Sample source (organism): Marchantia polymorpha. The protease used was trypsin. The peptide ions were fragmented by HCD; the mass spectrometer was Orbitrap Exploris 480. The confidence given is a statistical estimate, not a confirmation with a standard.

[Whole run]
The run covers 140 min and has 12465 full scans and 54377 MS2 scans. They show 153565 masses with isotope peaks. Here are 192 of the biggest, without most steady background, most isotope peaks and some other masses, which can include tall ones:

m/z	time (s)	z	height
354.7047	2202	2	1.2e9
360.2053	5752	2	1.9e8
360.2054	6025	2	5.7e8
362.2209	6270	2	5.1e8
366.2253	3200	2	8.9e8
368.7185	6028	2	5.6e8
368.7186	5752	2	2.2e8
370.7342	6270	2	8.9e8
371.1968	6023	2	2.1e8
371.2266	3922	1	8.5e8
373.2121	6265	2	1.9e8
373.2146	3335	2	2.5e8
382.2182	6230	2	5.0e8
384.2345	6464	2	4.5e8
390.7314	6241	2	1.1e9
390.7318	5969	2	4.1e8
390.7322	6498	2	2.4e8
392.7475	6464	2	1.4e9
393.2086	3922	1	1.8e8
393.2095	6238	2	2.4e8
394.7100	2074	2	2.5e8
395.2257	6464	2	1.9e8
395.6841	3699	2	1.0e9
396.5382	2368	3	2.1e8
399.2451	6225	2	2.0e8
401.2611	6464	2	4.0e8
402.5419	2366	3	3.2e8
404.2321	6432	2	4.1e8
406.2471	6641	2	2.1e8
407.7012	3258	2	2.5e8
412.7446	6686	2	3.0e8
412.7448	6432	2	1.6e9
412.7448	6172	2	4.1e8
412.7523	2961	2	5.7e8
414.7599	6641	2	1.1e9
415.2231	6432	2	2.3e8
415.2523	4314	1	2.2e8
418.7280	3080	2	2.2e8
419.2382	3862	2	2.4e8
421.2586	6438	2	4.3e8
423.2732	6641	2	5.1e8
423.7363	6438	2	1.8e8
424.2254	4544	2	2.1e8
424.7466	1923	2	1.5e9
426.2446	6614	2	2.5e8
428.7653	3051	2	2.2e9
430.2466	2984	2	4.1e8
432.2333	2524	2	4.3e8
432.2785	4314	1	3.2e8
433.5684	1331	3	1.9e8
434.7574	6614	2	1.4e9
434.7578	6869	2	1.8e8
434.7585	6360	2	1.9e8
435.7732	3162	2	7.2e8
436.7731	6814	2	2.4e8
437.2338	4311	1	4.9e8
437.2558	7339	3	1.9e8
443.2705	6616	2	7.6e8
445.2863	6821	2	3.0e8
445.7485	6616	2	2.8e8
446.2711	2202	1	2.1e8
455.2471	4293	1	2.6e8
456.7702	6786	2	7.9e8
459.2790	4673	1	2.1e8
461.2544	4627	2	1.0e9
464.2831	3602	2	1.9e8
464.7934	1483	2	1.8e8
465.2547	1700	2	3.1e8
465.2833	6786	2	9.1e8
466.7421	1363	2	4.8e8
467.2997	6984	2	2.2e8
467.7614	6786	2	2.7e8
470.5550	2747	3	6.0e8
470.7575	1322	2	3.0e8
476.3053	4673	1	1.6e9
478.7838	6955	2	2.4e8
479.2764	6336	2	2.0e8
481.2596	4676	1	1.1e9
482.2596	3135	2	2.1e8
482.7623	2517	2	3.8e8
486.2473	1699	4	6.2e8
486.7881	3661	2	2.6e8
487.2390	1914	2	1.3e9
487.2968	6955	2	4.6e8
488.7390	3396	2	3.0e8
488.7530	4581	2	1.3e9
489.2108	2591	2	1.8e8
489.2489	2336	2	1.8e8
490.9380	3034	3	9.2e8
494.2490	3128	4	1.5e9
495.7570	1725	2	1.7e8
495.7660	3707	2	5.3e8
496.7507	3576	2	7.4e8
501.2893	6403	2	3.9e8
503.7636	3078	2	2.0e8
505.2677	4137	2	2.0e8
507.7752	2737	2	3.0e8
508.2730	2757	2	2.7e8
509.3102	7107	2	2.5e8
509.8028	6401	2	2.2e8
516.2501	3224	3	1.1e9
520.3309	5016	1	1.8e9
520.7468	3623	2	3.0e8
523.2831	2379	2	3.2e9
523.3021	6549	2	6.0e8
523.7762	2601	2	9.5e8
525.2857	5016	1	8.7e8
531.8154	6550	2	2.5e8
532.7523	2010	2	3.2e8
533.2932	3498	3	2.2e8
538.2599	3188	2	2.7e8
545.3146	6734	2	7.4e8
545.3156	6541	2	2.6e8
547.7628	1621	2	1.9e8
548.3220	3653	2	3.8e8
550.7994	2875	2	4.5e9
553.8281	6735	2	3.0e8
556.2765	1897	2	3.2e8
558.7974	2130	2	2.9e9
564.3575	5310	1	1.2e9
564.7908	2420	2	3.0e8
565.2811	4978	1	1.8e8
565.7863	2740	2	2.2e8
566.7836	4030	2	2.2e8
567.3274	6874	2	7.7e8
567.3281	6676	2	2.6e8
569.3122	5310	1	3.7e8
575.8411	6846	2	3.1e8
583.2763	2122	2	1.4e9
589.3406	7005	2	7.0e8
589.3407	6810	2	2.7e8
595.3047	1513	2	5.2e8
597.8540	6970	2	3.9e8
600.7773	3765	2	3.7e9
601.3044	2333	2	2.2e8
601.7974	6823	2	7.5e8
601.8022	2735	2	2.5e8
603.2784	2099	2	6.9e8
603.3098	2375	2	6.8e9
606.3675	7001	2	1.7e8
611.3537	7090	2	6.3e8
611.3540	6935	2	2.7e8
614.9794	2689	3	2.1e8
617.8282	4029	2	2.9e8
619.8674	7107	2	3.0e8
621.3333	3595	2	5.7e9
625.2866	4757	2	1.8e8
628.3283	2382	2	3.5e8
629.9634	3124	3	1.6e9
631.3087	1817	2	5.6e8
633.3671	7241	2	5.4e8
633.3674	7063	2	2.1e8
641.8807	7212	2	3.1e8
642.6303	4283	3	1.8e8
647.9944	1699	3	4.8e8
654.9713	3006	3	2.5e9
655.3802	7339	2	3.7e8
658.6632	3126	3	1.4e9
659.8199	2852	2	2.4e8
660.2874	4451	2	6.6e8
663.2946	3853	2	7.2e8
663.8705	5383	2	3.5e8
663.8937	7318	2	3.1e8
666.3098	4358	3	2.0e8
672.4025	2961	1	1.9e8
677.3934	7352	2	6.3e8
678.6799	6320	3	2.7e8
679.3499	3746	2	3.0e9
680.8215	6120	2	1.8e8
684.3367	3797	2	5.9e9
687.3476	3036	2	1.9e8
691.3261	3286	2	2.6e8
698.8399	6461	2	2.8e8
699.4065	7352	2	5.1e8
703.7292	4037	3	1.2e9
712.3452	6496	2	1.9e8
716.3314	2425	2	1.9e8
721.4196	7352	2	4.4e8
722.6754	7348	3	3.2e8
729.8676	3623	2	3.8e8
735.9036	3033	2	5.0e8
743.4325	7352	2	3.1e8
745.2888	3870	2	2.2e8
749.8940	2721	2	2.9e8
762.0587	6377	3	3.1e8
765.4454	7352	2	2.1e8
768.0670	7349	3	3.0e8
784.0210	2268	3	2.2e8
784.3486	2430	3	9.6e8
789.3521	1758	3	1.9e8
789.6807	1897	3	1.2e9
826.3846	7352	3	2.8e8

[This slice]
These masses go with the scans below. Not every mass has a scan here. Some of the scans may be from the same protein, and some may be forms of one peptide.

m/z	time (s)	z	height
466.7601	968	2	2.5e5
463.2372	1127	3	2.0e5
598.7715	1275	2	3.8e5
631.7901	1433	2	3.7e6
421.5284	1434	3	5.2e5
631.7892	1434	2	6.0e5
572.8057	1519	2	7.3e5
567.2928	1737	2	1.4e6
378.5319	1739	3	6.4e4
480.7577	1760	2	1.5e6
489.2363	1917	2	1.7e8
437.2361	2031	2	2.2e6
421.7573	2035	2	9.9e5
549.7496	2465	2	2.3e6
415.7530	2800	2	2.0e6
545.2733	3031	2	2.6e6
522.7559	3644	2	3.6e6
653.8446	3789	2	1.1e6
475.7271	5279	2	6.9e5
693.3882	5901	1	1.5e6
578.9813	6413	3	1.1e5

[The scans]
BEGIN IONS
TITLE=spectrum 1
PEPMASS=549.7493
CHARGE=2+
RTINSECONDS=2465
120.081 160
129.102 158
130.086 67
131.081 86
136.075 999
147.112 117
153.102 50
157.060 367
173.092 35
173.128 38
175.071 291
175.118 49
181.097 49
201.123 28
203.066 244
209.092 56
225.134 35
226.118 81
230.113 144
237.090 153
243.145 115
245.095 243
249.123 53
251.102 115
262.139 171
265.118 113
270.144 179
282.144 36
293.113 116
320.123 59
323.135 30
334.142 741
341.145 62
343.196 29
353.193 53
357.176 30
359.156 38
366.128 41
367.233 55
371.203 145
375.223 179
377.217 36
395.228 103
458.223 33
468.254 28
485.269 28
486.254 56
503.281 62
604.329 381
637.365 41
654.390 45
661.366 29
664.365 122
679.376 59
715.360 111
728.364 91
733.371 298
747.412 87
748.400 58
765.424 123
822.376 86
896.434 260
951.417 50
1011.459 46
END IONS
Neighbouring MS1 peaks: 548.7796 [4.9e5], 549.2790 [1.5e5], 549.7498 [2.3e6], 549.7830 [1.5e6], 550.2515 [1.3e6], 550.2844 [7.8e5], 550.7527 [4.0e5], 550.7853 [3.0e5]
Peak annotations: 147.112 -> y1+ +K, 262.139 -> y2+ +D, 375.223 -> y3+ +L, 503.281 -> y4+ +Q, 604.329 -> y5+ +T, 733.371 -> y6+ +E, 896.434 -> y7+ +Y, 1011.459 -> y8+ +D, 203.066 -> b2+ +SD, 366.128 -> b3+ +Y, 129.102 -> y1-H2O+, 130.086 -> y1-NH3+, 485.269 -> y4-H2O+, 486.254 -> y4-NH3+, 715.360 -> y6-H2O+, 175.071 -> a2+, 230.113 -> internal TQ, 265.118 -> internal YE-CO, 293.113 -> internal YE, 341.145 -> internal ETQ-H2O, 343.196 -> internal TQL, 357.176 -> internal QLD, 359.156 -> internal ETQ, 458.223 -> internal TQLD, 136.075 -> Y immonium
Match: SDYETQLDK
Match confidence: confident, 99%
Alternative assignments: nothing close
Probable co-eluting peptide: NKQPPSIPM[+15.9949]A (2+), giving 237.090 -> y2+, 243.145 -> b2+, 334.142 -> y3+, 371.203 -> b3+, 468.254 -> b4+, 728.364 -> y7+, 765.424 -> b7+

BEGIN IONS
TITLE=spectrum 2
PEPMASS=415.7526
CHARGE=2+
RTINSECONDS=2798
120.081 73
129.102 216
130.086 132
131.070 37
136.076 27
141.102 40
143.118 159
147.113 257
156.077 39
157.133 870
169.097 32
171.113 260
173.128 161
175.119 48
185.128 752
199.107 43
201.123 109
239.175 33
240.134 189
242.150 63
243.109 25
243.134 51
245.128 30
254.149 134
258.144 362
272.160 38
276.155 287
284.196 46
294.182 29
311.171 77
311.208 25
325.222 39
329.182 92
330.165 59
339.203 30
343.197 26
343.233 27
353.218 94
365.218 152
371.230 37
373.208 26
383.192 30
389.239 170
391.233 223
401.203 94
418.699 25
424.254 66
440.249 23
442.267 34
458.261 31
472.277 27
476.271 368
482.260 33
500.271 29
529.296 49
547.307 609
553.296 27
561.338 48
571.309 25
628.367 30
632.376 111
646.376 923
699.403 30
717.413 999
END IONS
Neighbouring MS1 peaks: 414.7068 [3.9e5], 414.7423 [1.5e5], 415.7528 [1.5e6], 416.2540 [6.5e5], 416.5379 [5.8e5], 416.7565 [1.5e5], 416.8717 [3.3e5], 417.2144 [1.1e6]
Peak annotations: 147.113 -> y1+ +K, 276.155 -> y2+ +E, 389.239 -> y3+ +L, 476.271 -> y4+ +S, 547.307 -> y5+ +A, 646.376 -> y6+ +V, 717.413 -> y7+ +A, 185.128 -> b2+ +IA, 284.196 -> b3+ +V, 442.267 -> b5+ +AS, 129.102 -> y1-H2O+, 130.086 -> y1-NH3+, 258.144 -> y2-H2O+, 371.230 -> y3-H2O+, 458.261 -> y4-H2O+, 529.296 -> y5-H2O+, 628.367 -> y6-H2O+, 699.403 -> y7-H2O+, 424.254 -> b5-H2O+, 157.133 -> a2+, 143.118 -> internal AV-CO, 171.113 -> internal AV, 173.128 -> internal SL-CO, 201.123 -> internal SL, 242.150 -> internal AVA, 243.134 -> internal LE, 254.149 -> internal ASL-H2O, 272.160 -> internal ASL, 329.182 -> internal AVAS, 330.165 -> internal SLE, 401.203 -> internal ASLE
Match: IAVASLEK
Match confidence: confident, 99%
Alternative assignments: nothing close

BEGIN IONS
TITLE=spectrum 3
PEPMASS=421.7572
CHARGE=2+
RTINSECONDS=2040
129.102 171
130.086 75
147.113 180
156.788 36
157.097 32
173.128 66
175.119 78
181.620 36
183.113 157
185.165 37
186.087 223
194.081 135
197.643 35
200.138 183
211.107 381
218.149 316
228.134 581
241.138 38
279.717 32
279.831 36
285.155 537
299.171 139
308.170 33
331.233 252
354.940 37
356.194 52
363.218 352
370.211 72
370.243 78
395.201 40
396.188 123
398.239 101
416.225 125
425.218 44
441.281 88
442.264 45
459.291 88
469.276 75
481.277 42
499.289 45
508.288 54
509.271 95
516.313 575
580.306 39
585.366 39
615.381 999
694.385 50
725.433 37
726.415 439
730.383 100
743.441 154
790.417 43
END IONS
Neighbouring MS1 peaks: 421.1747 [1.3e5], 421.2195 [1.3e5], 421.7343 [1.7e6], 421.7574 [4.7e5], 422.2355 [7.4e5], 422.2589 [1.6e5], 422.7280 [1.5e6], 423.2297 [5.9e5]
Peak annotations: 147.113 -> y1+ +K, 218.149 -> y2+ +A, 331.233 -> y3+ +I, 459.291 -> y4+ +Q, 516.313 -> y5+ +G, 615.381 -> y6+ +V, 743.441 -> y7+ +Q, 228.134 -> b2+ +VQ, 129.102 -> y1-H2O+, 130.086 -> y1-NH3+, 441.281 -> y4-H2O+, 442.264 -> y4-NH3+, 499.289 -> y5-NH3+, 726.415 -> y7-NH3+, 211.107 -> b2-NH3+, 200.138 -> a2+, 157.097 -> internal VG, 186.087 -> internal GQ, 285.155 -> internal QVG, 299.171 -> internal GQI, 398.239 -> internal VGQI
Match: VQVGQIAK
Match confidence: confident, 99%
Alternative assignments: nothing close

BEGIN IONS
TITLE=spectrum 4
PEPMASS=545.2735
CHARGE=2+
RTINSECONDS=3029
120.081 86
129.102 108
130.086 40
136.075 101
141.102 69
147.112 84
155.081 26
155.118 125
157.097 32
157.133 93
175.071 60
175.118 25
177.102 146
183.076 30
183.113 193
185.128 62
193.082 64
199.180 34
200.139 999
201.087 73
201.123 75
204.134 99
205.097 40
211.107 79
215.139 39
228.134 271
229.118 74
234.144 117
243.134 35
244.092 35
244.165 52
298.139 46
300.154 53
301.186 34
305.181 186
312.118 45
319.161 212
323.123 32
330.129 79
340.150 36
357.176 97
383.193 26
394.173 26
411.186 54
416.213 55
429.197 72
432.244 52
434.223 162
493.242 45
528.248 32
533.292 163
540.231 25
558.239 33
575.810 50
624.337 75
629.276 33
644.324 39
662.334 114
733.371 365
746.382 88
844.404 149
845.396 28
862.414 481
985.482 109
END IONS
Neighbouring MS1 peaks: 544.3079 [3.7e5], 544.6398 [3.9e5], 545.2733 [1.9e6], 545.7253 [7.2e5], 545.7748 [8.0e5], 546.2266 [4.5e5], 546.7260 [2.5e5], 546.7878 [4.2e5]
Peak annotations: 147.112 -> y1+ +K, 234.144 -> y2+ +S, 305.181 -> y3+ +A, 434.223 -> y4+ +E, 533.292 -> y5+ +V, 662.334 -> y6+ +E, 733.371 -> y7+ +A, 862.414 -> y8+ +E, 228.134 -> b2+ +NL, 357.176 -> b3+ +E, 129.102 -> y1-H2O+, 130.086 -> y1-NH3+, 416.213 -> y4-H2O+, 644.324 -> y6-H2O+, 844.404 -> y8-H2O+, 211.107 -> b2-NH3+, 340.150 -> b3-NH3+, 411.186 -> b4-NH3+, 540.231 -> b5-NH3+, 200.139 -> a2+, 183.076 -> internal EA-H2O, 201.087 -> internal EA, 201.123 -> internal EV-CO, 215.139 -> internal LE-CO, 229.118 -> internal EV, 243.134 -> internal LE, 300.154 -> internal AEV, 312.118 -> internal EAE-H2O, 330.129 -> internal EAE, 429.197 -> internal EAEV
Match: NLEAEVEASK
Match confidence: confident, 99%
Alternative assignments: nothing close

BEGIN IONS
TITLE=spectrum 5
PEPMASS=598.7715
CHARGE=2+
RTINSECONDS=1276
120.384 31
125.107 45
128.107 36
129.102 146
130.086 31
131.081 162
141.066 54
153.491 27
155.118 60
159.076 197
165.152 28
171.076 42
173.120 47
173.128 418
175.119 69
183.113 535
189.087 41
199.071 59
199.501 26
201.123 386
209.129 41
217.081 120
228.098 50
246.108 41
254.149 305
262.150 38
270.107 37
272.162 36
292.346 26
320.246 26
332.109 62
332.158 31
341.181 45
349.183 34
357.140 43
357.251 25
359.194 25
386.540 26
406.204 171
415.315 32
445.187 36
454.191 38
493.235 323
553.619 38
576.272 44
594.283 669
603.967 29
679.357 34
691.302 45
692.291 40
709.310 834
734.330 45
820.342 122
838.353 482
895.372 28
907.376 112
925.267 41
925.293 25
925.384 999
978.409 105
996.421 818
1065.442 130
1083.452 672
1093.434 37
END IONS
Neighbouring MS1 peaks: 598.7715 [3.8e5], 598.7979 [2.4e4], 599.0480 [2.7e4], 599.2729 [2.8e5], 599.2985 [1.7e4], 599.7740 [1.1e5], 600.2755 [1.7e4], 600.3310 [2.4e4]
Peak annotations: 175.119 -> y1+ +R, 262.150 -> y2+ +S, 349.183 -> y3+ +S, 406.204 -> y4+ +G, 493.235 -> y5+ +S, 594.283 -> y6+ +T, 709.310 -> y7+ +D, 838.353 -> y8+ +E, 925.384 -> y9+ +S, 996.421 -> y10+ +A, 1083.452 -> y11+ +S, 201.123 -> b2+ +LS, 272.162 -> b3+ +A, 359.194 -> b4+ +S, 332.158 -> y3-NH3+, 576.272 -> y6-H2O+, 691.302 -> y7-H2O+, 820.342 -> y8-H2O+, 907.376 -> y9-H2O+, 454.191 -> y9-H2O++, 978.409 -> y10-H2O+, 1065.442 -> y11-H2O+, 183.113 -> b2-H2O+, 254.149 -> b3-H2O+, 341.181 -> b4-H2O+, 173.128 -> a2+, 131.081 -> internal SA-CO, 141.066 -> internal SA-H2O, 159.076 -> internal SA, 171.076 -> internal TS-H2O, 189.087 -> internal TS, 199.071 -> internal SE-H2O, 217.081 -> internal SE, 228.098 -> internal SAS-H2O, 246.108 -> internal SAS, 332.109 -> internal SED
Match: LSASEDTSGSSR
Match confidence: confident, 99%
Alternative assignments: nothing close

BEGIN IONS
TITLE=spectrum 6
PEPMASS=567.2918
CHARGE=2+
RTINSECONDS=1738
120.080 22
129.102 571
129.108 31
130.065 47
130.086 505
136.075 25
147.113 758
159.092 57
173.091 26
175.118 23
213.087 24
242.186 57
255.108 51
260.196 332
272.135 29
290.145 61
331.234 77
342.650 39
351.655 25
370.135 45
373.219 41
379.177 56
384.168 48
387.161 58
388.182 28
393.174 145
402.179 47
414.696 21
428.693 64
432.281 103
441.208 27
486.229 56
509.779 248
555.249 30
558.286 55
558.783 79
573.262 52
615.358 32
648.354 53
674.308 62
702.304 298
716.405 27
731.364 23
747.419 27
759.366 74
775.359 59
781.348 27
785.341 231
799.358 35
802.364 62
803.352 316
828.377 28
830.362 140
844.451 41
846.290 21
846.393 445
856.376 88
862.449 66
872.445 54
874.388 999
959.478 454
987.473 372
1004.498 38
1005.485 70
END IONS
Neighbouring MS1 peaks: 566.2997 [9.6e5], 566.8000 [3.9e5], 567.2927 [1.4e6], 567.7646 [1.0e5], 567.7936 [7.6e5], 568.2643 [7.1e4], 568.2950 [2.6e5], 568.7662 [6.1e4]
Peak annotations: 147.113 -> y1+ +K, 260.196 -> y2+ +L, 331.234 -> y3+ +A, 432.281 -> y4+ +T, 648.354 -> y6+ +SE, 747.419 -> y7+ +V, 862.449 -> y8+ +D, 509.779 -> y9++ +R, 272.135 -> b2+ +DR, 387.161 -> b3+ +D, 486.229 -> b4+ +V, 573.262 -> b5+ +S, 702.304 -> b6+ +E, 351.655 -> b6++, 803.352 -> b7+ +T, 402.179 -> b7++, 874.388 -> b8+ +A, 987.473 -> b9+ +L, 129.102 -> y1-H2O+, 130.086 -> y1-NH3+, 242.186 -> y2-H2O+, 255.108 -> b2-NH3+, 370.135 -> b3-NH3+, 555.249 -> b5-H2O+, 342.650 -> b6-H2O++, 785.341 -> b7-H2O+, 393.174 -> b7-H2O++, 856.376 -> b8-H2O+, 428.693 -> b8-H2O++, 674.308 -> a6+, 775.359 -> a7+, 846.393 -> a8+, 959.478 -> a9+, 558.286 -> precursor-H2O++, 558.783 -> precursor-NH3++, 173.091 -> internal TA
Match: DRDVSETALK
Match confidence: confident, 99%
Alternative assignments: nothing close
Probable co-eluting peptide: AEREPESWTNKPTR (3+), giving 175.118 -> y1+, 373.219 -> y3+, 615.358 -> y5+, 716.405 -> y6+, 799.358 -> b7+

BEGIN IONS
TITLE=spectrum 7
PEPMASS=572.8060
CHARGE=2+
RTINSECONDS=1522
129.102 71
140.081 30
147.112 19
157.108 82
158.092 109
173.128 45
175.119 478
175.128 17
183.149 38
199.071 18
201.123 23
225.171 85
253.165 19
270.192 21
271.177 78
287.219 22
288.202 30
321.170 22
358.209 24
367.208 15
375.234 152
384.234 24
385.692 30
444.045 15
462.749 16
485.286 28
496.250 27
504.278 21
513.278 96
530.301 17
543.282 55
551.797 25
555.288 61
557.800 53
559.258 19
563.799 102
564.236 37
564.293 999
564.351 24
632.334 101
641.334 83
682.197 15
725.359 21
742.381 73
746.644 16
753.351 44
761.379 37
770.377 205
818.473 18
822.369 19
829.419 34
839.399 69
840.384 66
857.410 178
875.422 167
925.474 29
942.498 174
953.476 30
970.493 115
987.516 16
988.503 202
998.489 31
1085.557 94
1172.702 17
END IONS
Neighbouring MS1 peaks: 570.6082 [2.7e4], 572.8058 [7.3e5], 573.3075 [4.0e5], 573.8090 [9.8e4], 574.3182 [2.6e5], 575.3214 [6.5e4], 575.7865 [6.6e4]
Peak annotations: 175.119 -> y1+ +R, 288.202 -> y2+ +L, 375.234 -> y3+ +S, 504.278 -> y4+ +E, 632.334 -> y5+ +Q, 761.379 -> y6+ +E, 875.422 -> y7+ +N, 988.503 -> y8+ +L, 270.192 -> b2+ +RL, 384.234 -> b3+ +N, 513.278 -> b4+ +E, 641.334 -> b5+ +Q, 321.170 -> b5++, 770.377 -> b6+ +E, 385.692 -> b6++, 857.410 -> b7+ +S, 970.493 -> b8+ +L, 157.108 -> y1-H2O+, 158.092 -> y1-NH3+, 271.177 -> y2-NH3+, 358.209 -> y3-NH3+, 253.165 -> b2-NH3+, 367.208 -> b3-NH3+, 496.250 -> b4-NH3+, 753.351 -> b6-NH3+, 839.399 -> b7-H2O+, 840.384 -> b7-NH3+, 485.286 -> a4+, 742.381 -> a6+, 829.419 -> a7+, 942.498 -> a8+, 563.799 -> precursor-H2O++, 564.293 -> precursor-NH3++, 173.128 -> internal SL-CO, 201.123 -> internal SL
Match: RLNEQESLR
Match confidence: confident, 99%
Alternative assignments: nothing close

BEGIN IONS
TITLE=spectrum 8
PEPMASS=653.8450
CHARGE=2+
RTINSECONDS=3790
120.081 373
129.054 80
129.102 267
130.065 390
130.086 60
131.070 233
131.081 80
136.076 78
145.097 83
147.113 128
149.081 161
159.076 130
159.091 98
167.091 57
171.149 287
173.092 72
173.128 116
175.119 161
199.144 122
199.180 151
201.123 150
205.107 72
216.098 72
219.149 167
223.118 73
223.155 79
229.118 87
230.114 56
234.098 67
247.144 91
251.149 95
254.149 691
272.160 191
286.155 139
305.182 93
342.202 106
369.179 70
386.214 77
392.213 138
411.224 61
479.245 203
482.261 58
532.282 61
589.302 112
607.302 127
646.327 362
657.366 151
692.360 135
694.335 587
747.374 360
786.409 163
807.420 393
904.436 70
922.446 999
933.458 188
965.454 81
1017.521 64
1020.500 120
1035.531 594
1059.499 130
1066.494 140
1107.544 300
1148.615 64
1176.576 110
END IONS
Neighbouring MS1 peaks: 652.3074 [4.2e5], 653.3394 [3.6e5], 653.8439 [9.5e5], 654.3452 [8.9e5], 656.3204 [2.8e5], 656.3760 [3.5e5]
Peak annotations: 147.113 -> y1+ +K, 305.182 -> y3+ +SA, 392.213 -> y4+ +S, 479.245 -> y5+ +S, 607.302 -> y6+ +Q, 694.335 -> y7+ +S, 807.420 -> y8+ +L, 922.446 -> y9+ +D, 1035.531 -> y10+ +I, 1148.615 -> y11+ +I, 159.076 -> b2+ +AS, 272.160 -> b3+ +I, 129.102 -> y1-H2O+, 130.086 -> y1-NH3+, 201.123 -> y2-NH3+, 904.436 -> y9-H2O+, 1017.521 -> y10-H2O+, 254.149 -> b3-H2O+, 482.261 -> b5-H2O+, 131.081 -> a2+, 216.098 -> internal SQ, 229.118 -> internal ID, 342.202 -> internal IID
Match: ASIIDLSQSSSAK
Match confidence: confident, 99%
Alternative assignments: nothing close

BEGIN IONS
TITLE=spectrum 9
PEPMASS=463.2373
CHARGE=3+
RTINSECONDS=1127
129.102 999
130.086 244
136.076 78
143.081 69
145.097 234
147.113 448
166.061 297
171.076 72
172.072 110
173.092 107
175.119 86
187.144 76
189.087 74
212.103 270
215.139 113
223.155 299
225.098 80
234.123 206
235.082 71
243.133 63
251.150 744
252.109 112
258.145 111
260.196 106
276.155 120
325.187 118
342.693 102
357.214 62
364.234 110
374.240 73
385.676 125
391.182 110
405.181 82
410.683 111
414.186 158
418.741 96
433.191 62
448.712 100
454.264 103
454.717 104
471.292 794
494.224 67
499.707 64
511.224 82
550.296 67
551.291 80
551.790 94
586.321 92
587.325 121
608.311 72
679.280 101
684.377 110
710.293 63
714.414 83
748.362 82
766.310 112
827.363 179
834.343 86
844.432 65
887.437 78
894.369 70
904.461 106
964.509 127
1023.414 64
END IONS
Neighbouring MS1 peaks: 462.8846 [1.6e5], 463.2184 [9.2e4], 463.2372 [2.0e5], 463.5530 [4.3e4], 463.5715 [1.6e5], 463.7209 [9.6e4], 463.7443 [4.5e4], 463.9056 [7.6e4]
Peak annotations: 147.113 -> y1+ +K, 260.196 -> y2+ +L, 374.240 -> y3+ +N, 471.292 -> y4+ +P, 586.321 -> y5+ +D, 714.414 -> y6+ +K, 964.509 -> y8+ +SY, 551.291 -> y9++ +H, 608.311 -> y10++ +N, 173.092 -> b2+ +AT, 511.224 -> b5+ +NHS, 129.102 -> y1-H2O+, 130.086 -> y1-NH3+, 357.214 -> y3-NH3+, 454.264 -> y4-NH3+, 145.097 -> a2+, 325.187 -> internal PNL, 494.224 -> internal SYKD, 136.076 -> Y immonium, 551.790 -> y9++ iso1
Match: ATNHSYKDPNLK
Match confidence: confident, 99%
Alternative assignments: nothing close

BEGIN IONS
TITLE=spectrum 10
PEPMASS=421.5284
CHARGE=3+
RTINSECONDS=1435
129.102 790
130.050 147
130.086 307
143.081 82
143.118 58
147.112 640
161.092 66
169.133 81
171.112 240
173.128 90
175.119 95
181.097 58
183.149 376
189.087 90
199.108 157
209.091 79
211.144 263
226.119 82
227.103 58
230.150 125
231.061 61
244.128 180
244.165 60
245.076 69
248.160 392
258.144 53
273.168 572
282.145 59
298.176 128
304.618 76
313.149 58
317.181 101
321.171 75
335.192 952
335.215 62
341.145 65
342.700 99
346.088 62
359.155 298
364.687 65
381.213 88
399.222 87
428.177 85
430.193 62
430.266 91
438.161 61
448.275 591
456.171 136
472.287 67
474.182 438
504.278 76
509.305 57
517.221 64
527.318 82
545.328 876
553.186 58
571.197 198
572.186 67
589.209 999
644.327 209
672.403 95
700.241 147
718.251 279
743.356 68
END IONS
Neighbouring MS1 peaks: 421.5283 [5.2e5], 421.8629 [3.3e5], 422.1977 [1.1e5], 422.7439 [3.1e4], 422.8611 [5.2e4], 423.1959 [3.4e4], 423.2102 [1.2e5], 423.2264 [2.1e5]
Peak annotations: 147.112 -> y1+ +K, 248.160 -> y2+ +T, 335.192 -> y3+ +S, 448.275 -> y4+ +L, 545.328 -> y5+ +P, 273.168 -> y5++, 244.128 -> b2+ +KD, 359.155 -> b3+ +D, 474.182 -> b4+ +D, 589.209 -> b5+ +D, 718.251 -> b6+ +E, 129.102 -> y1-H2O+, 130.086 -> y1-NH3+, 230.150 -> y2-H2O+, 317.181 -> y3-H2O+, 430.266 -> y4-H2O+, 527.318 -> y5-H2O+, 226.119 -> b2-H2O+, 227.103 -> b2-NH3+, 341.145 -> b3-H2O+, 456.171 -> b4-H2O+, 571.197 -> b5-H2O+, 572.186 -> b5-NH3+, 700.241 -> b6-H2O+, 161.092 -> internal ST-CO, 183.149 -> internal PL-CO, 189.087 -> internal ST, 211.144 -> internal PL, 231.061 -> internal DD, 245.076 -> internal DE, 298.176 -> internal PLS, 346.088 -> internal DDD, 399.222 -> internal PLST
Match: KDDDDEPLSTK
Match confidence: confident, 99%
Alternative assignments: nothing close

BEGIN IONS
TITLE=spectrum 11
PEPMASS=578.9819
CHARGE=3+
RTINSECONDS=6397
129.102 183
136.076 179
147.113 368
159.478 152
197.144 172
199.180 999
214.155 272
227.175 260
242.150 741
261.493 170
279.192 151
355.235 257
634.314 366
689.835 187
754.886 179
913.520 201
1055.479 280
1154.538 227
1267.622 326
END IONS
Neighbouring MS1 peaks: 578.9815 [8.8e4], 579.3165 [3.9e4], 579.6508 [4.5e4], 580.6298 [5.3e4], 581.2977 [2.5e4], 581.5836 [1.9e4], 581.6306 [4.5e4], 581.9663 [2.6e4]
Peak annotations: 147.113 -> y1+ +K, 1055.479 -> y8+, 1154.538 -> y9+ +V, 1267.622 -> y10+ +L, 634.314 -> y10++, 754.886 -> y12++ +IQ, 227.175 -> b2+ +LL, 129.102 -> y1-H2O+, 689.835 -> y11-NH3++, 199.180 -> a2+, 214.155 -> internal IQ-CO, 242.150 -> internal IQ, 355.235 -> internal LIQ
Match: LLIQLVEKDEFMEK
Match confidence: fairly confident, 90%
Alternative assignments: nothing close

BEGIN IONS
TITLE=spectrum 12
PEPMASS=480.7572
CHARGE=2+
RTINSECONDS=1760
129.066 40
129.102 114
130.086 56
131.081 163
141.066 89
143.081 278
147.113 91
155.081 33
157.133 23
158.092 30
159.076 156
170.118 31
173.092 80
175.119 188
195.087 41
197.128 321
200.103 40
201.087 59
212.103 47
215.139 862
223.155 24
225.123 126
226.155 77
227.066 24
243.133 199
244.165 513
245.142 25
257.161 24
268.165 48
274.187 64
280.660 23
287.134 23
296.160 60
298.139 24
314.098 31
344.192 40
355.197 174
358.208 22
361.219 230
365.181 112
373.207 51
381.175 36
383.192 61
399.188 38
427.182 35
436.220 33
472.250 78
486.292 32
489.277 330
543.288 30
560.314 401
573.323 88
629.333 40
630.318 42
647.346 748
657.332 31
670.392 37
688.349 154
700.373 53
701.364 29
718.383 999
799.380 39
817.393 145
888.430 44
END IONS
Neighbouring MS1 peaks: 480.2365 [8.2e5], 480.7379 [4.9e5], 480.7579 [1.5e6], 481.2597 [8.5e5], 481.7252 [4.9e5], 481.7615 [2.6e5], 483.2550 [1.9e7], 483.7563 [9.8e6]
Peak annotations: 175.119 -> y1+ +R, 274.187 -> y2+ +V, 361.219 -> y3+ +S, 489.277 -> y4+ +Q, 245.142 -> y4++, 560.314 -> y5+ +A, 280.660 -> y5++, 647.346 -> y6+ +S, 718.383 -> y7+ +A, 243.133 -> b2+ +EL, 158.092 -> y1-NH3+, 257.161 -> y2-NH3+, 344.192 -> y3-NH3+, 543.288 -> y5-NH3+, 629.333 -> y6-H2O+, 630.318 -> y6-NH3+, 700.373 -> y7-H2O+, 225.123 -> b2-H2O+, 296.160 -> b3-H2O+, 383.192 -> b4-H2O+, 215.139 -> a2+, 131.081 -> internal AS-CO, 141.066 -> internal AS-H2O, 159.076 -> internal AS, 200.103 -> internal AQ, 287.134 -> internal SAQ
Match: ELASAQSVR
Match confidence: confident, 99%
Alternative assignments: nothing close
Probable co-eluting peptide: AAEDSIEPK (2+), giving 143.081 -> b2+, 147.113 -> y1+, 244.165 -> y2+, 373.207 -> y3+, 486.292 -> y4+, 573.323 -> y5+, 688.349 -> y6+, 817.393 -> y7+, 888.430 -> y8+

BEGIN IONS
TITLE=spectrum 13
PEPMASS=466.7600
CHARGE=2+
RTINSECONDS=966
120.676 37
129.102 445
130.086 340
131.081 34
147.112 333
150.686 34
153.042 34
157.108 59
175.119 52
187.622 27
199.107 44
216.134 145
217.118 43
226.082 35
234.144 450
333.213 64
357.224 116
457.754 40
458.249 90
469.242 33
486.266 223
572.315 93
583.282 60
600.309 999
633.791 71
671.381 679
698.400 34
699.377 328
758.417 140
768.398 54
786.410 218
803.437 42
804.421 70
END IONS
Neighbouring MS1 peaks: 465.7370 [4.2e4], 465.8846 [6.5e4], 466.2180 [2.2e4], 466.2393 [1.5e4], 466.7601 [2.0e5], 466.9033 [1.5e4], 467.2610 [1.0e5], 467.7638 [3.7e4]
Peak annotations: 147.112 -> y1+ +K, 234.144 -> y2+ +S, 333.213 -> y3+ +V, 357.224 -> b3+ +RSI, 486.266 -> b4+ +E, 600.309 -> b5+ +N, 699.377 -> b6+ +V, 786.410 -> b7+ +S, 129.102 -> y1-H2O+, 130.086 -> y1-NH3+, 216.134 -> y2-H2O+, 217.118 -> y2-NH3+, 469.242 -> b4-NH3+, 583.282 -> b5-NH3+, 768.398 -> b7-H2O+, 572.315 -> a5+, 671.381 -> a6+, 758.417 -> a7+, 457.754 -> precursor-H2O++, 458.249 -> precursor-NH3++
Match: RSIENVSK
Match confidence: confident, 99%
Alternative assignments: nothing close

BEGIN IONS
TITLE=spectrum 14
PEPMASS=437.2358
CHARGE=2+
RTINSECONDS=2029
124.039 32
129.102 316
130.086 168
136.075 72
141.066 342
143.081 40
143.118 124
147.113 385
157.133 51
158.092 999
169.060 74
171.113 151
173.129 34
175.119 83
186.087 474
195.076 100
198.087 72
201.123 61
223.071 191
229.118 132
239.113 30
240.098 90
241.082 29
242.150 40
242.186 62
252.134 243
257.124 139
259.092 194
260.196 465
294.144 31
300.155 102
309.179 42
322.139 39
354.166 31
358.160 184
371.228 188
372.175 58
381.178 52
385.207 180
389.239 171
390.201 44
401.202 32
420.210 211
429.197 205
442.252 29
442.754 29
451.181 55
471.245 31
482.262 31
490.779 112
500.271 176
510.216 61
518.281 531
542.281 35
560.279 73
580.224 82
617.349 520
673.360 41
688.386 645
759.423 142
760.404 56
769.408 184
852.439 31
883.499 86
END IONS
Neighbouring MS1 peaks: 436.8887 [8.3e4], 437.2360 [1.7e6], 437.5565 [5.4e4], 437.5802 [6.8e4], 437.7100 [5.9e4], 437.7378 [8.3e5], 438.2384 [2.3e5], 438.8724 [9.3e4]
Peak annotations: 147.113 -> y1+ +K, 260.196 -> y2+ +L, 389.239 -> y3+ +E, 518.281 -> y4+ +E, 617.349 -> y5+ +V, 309.179 -> y5++, 688.386 -> y6+ +A, 759.423 -> y7+ +A, 186.087 -> b2+ +NA, 257.124 -> b3+ +A, 129.102 -> y1-H2O+, 130.086 -> y1-NH3+, 242.186 -> y2-H2O+, 371.228 -> y3-H2O+, 500.271 -> y4-H2O+, 169.060 -> b2-NH3+, 239.113 -> b3-H2O+, 240.098 -> b3-NH3+, 158.092 -> a2+, 143.081 -> internal AA, 143.118 -> internal AV-CO, 171.113 -> internal AV, 201.123 -> internal VE-CO, 229.118 -> internal VE, 241.082 -> internal EE-H2O, 242.150 -> internal AAV, 259.092 -> internal EE, 300.155 -> internal AVE, 354.166 -> internal EEL-H2O, 358.160 -> internal VEE, 372.175 -> internal EEL, 429.197 -> internal AVEE, 471.245 -> internal VEEL
Match: NAAVEELK
Match confidence: confident, 99%
Alternative assignments: nothing close

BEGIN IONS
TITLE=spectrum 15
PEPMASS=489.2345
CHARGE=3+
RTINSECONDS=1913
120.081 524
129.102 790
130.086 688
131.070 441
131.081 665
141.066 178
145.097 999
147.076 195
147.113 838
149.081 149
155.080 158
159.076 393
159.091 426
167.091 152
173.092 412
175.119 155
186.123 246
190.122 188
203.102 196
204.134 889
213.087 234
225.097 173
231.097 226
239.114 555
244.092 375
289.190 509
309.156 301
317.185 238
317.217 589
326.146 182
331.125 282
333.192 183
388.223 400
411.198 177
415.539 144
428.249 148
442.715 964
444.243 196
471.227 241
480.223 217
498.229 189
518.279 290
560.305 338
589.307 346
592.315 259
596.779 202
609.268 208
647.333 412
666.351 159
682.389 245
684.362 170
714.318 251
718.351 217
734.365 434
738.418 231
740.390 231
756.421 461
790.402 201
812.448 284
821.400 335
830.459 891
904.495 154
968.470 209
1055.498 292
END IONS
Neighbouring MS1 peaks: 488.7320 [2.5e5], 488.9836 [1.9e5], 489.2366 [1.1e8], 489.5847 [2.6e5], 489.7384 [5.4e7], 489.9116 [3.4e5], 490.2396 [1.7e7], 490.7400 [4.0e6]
Peak annotations: 147.113 -> y1+ +K, 204.134 -> y2+ +G, 317.217 -> y3+ +L, 560.305 -> y5+ +NE, 647.333 -> y6+ +S, 734.365 -> y7+ +S, 821.400 -> y8+ +S, 968.470 -> y9+ +F, 1055.498 -> y10+ +S, 596.779 -> y11++ +H, 173.092 -> b2+ +TA, 411.198 -> b4+ +TH, 498.229 -> b5+ +S, 129.102 -> y1-H2O+, 130.086 -> y1-NH3+, 186.123 -> y2-H2O+, 428.249 -> y4-H2O+, 155.080 -> b2-H2O+, 480.223 -> b5-H2O+, 714.318 -> b7-H2O+, 145.097 -> a2+, 326.146 -> internal THS, 331.125 -> internal SNE, 120.081 -> F immonium
Match: TATHSFSSSNELGK
Match confidence: confident, 99%
Alternative assignments: nothing close

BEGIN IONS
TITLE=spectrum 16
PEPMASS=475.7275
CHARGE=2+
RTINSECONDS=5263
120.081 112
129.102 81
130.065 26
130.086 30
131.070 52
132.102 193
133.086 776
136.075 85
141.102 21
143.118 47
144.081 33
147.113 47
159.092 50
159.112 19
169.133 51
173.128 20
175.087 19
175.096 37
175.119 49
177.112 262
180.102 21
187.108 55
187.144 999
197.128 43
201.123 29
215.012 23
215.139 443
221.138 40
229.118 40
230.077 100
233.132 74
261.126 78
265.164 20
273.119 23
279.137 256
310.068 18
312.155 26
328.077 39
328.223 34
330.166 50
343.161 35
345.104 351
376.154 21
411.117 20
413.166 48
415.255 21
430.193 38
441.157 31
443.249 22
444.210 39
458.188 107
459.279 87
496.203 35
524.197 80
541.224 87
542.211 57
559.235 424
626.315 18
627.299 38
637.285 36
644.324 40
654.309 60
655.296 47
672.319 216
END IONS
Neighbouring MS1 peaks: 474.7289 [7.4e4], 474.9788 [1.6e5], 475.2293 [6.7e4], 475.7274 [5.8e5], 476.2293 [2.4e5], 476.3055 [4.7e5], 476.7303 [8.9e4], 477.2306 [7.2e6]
Peak annotations: 132.102 -> y1+ +L, 279.137 -> y2+ +M[+15.9949], 201.123 -> b2+ +SL, 430.193 -> b4+ +DN, 672.319 -> b6+ +LE, 215.139 -> y2-CH4SO+, 261.126 -> y2-H2O+, 413.166 -> b4-NH3+, 654.309 -> b6-H2O+, 655.296 -> b6-NH3+, 173.128 -> a2+, 644.324 -> a6+
Match: SLDNLEM[+15.9949]L
Match confidence: doubtful, 35%
Alternative assignments: SLDNELM[+15.9949]L (doubtful, 30%)

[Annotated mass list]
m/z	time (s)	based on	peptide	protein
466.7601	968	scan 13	RSIENVSK	GRIP domain-containing protein (A0AAF6BPG4)
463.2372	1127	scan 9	ATNHSYKDPNLK	GRIP domain-containing protein (A0AAF6BPG4)
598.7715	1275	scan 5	LSASEDTSGSSR	START domain-containing protein (A0A176WRH8)
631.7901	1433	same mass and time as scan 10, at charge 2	KDDDDEPLSTK	Tudor domain-containing protein (A0AAF6B0I8)
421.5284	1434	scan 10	KDDDDEPLSTK	Tudor domain-containing protein (A0AAF6B0I8)
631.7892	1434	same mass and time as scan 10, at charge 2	KDDDDEPLSTK	Tudor domain-containing protein (A0AAF6B0I8)
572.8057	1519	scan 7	RLNEQESLR	GRIP domain-containing protein (A0AAF6BPG4)
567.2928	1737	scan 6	DRDVSETALK	GRIP domain-containing protein (A0AAF6BPG4)
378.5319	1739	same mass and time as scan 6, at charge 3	DRDVSETALK	GRIP domain-containing protein (A0AAF6BPG4)
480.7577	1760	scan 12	ELASAQSVR	GRIP domain-containing protein (A0AAF6BPG4)
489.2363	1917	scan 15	TATHSFSSSNELGK	Protein kinase domain-containing protein (A0AAF6BSP3)
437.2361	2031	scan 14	NAAVEELK	GRIP domain-containing protein (A0AAF6BPG4)
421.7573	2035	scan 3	VQVGQIAK	RING-type domain-containing protein (A0A176WA67)
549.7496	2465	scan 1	SDYETQLDK	GRIP domain-containing protein (A0AAF6BPG4)
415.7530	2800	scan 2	IAVASLEK	GRIP domain-containing protein (A0AAF6BPG4)
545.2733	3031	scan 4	NLEAEVEASK	GRIP domain-containing protein (A0AAF6BPG4)
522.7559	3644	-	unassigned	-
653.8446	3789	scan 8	ASIIDLSQSSSAK	RING-type domain-containing protein (A0A176WA67)
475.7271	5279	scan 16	SLDNLEM[+15.9949]L (only a guess)	Protein kinase domain-containing protein (A0AAF6BSP3), if the peptide is right
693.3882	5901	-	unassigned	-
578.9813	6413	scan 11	LLIQLVEKDEFMEK	GRIP domain-containing protein (A0AAF6BPG4)

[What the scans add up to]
- Scans 1, 2, 4, 6, 7, 9, 11, 12, 13 and 14: 10 peptides of GRIP domain-containing protein (Mp_6g07280, A0AAF6BPG4). These scans cover residues 50-61, 140-149, 177-185, 226-239, 275-284, 306-330, 352-359 and 395-403 of its 848 residues.
- Scans 3 and 8: 2 peptides of RING-type domain-containing protein (AXG93_3102s1390, A0A176WA67). These scans cover residues 585-597 and 897-904 of its 1297 residues.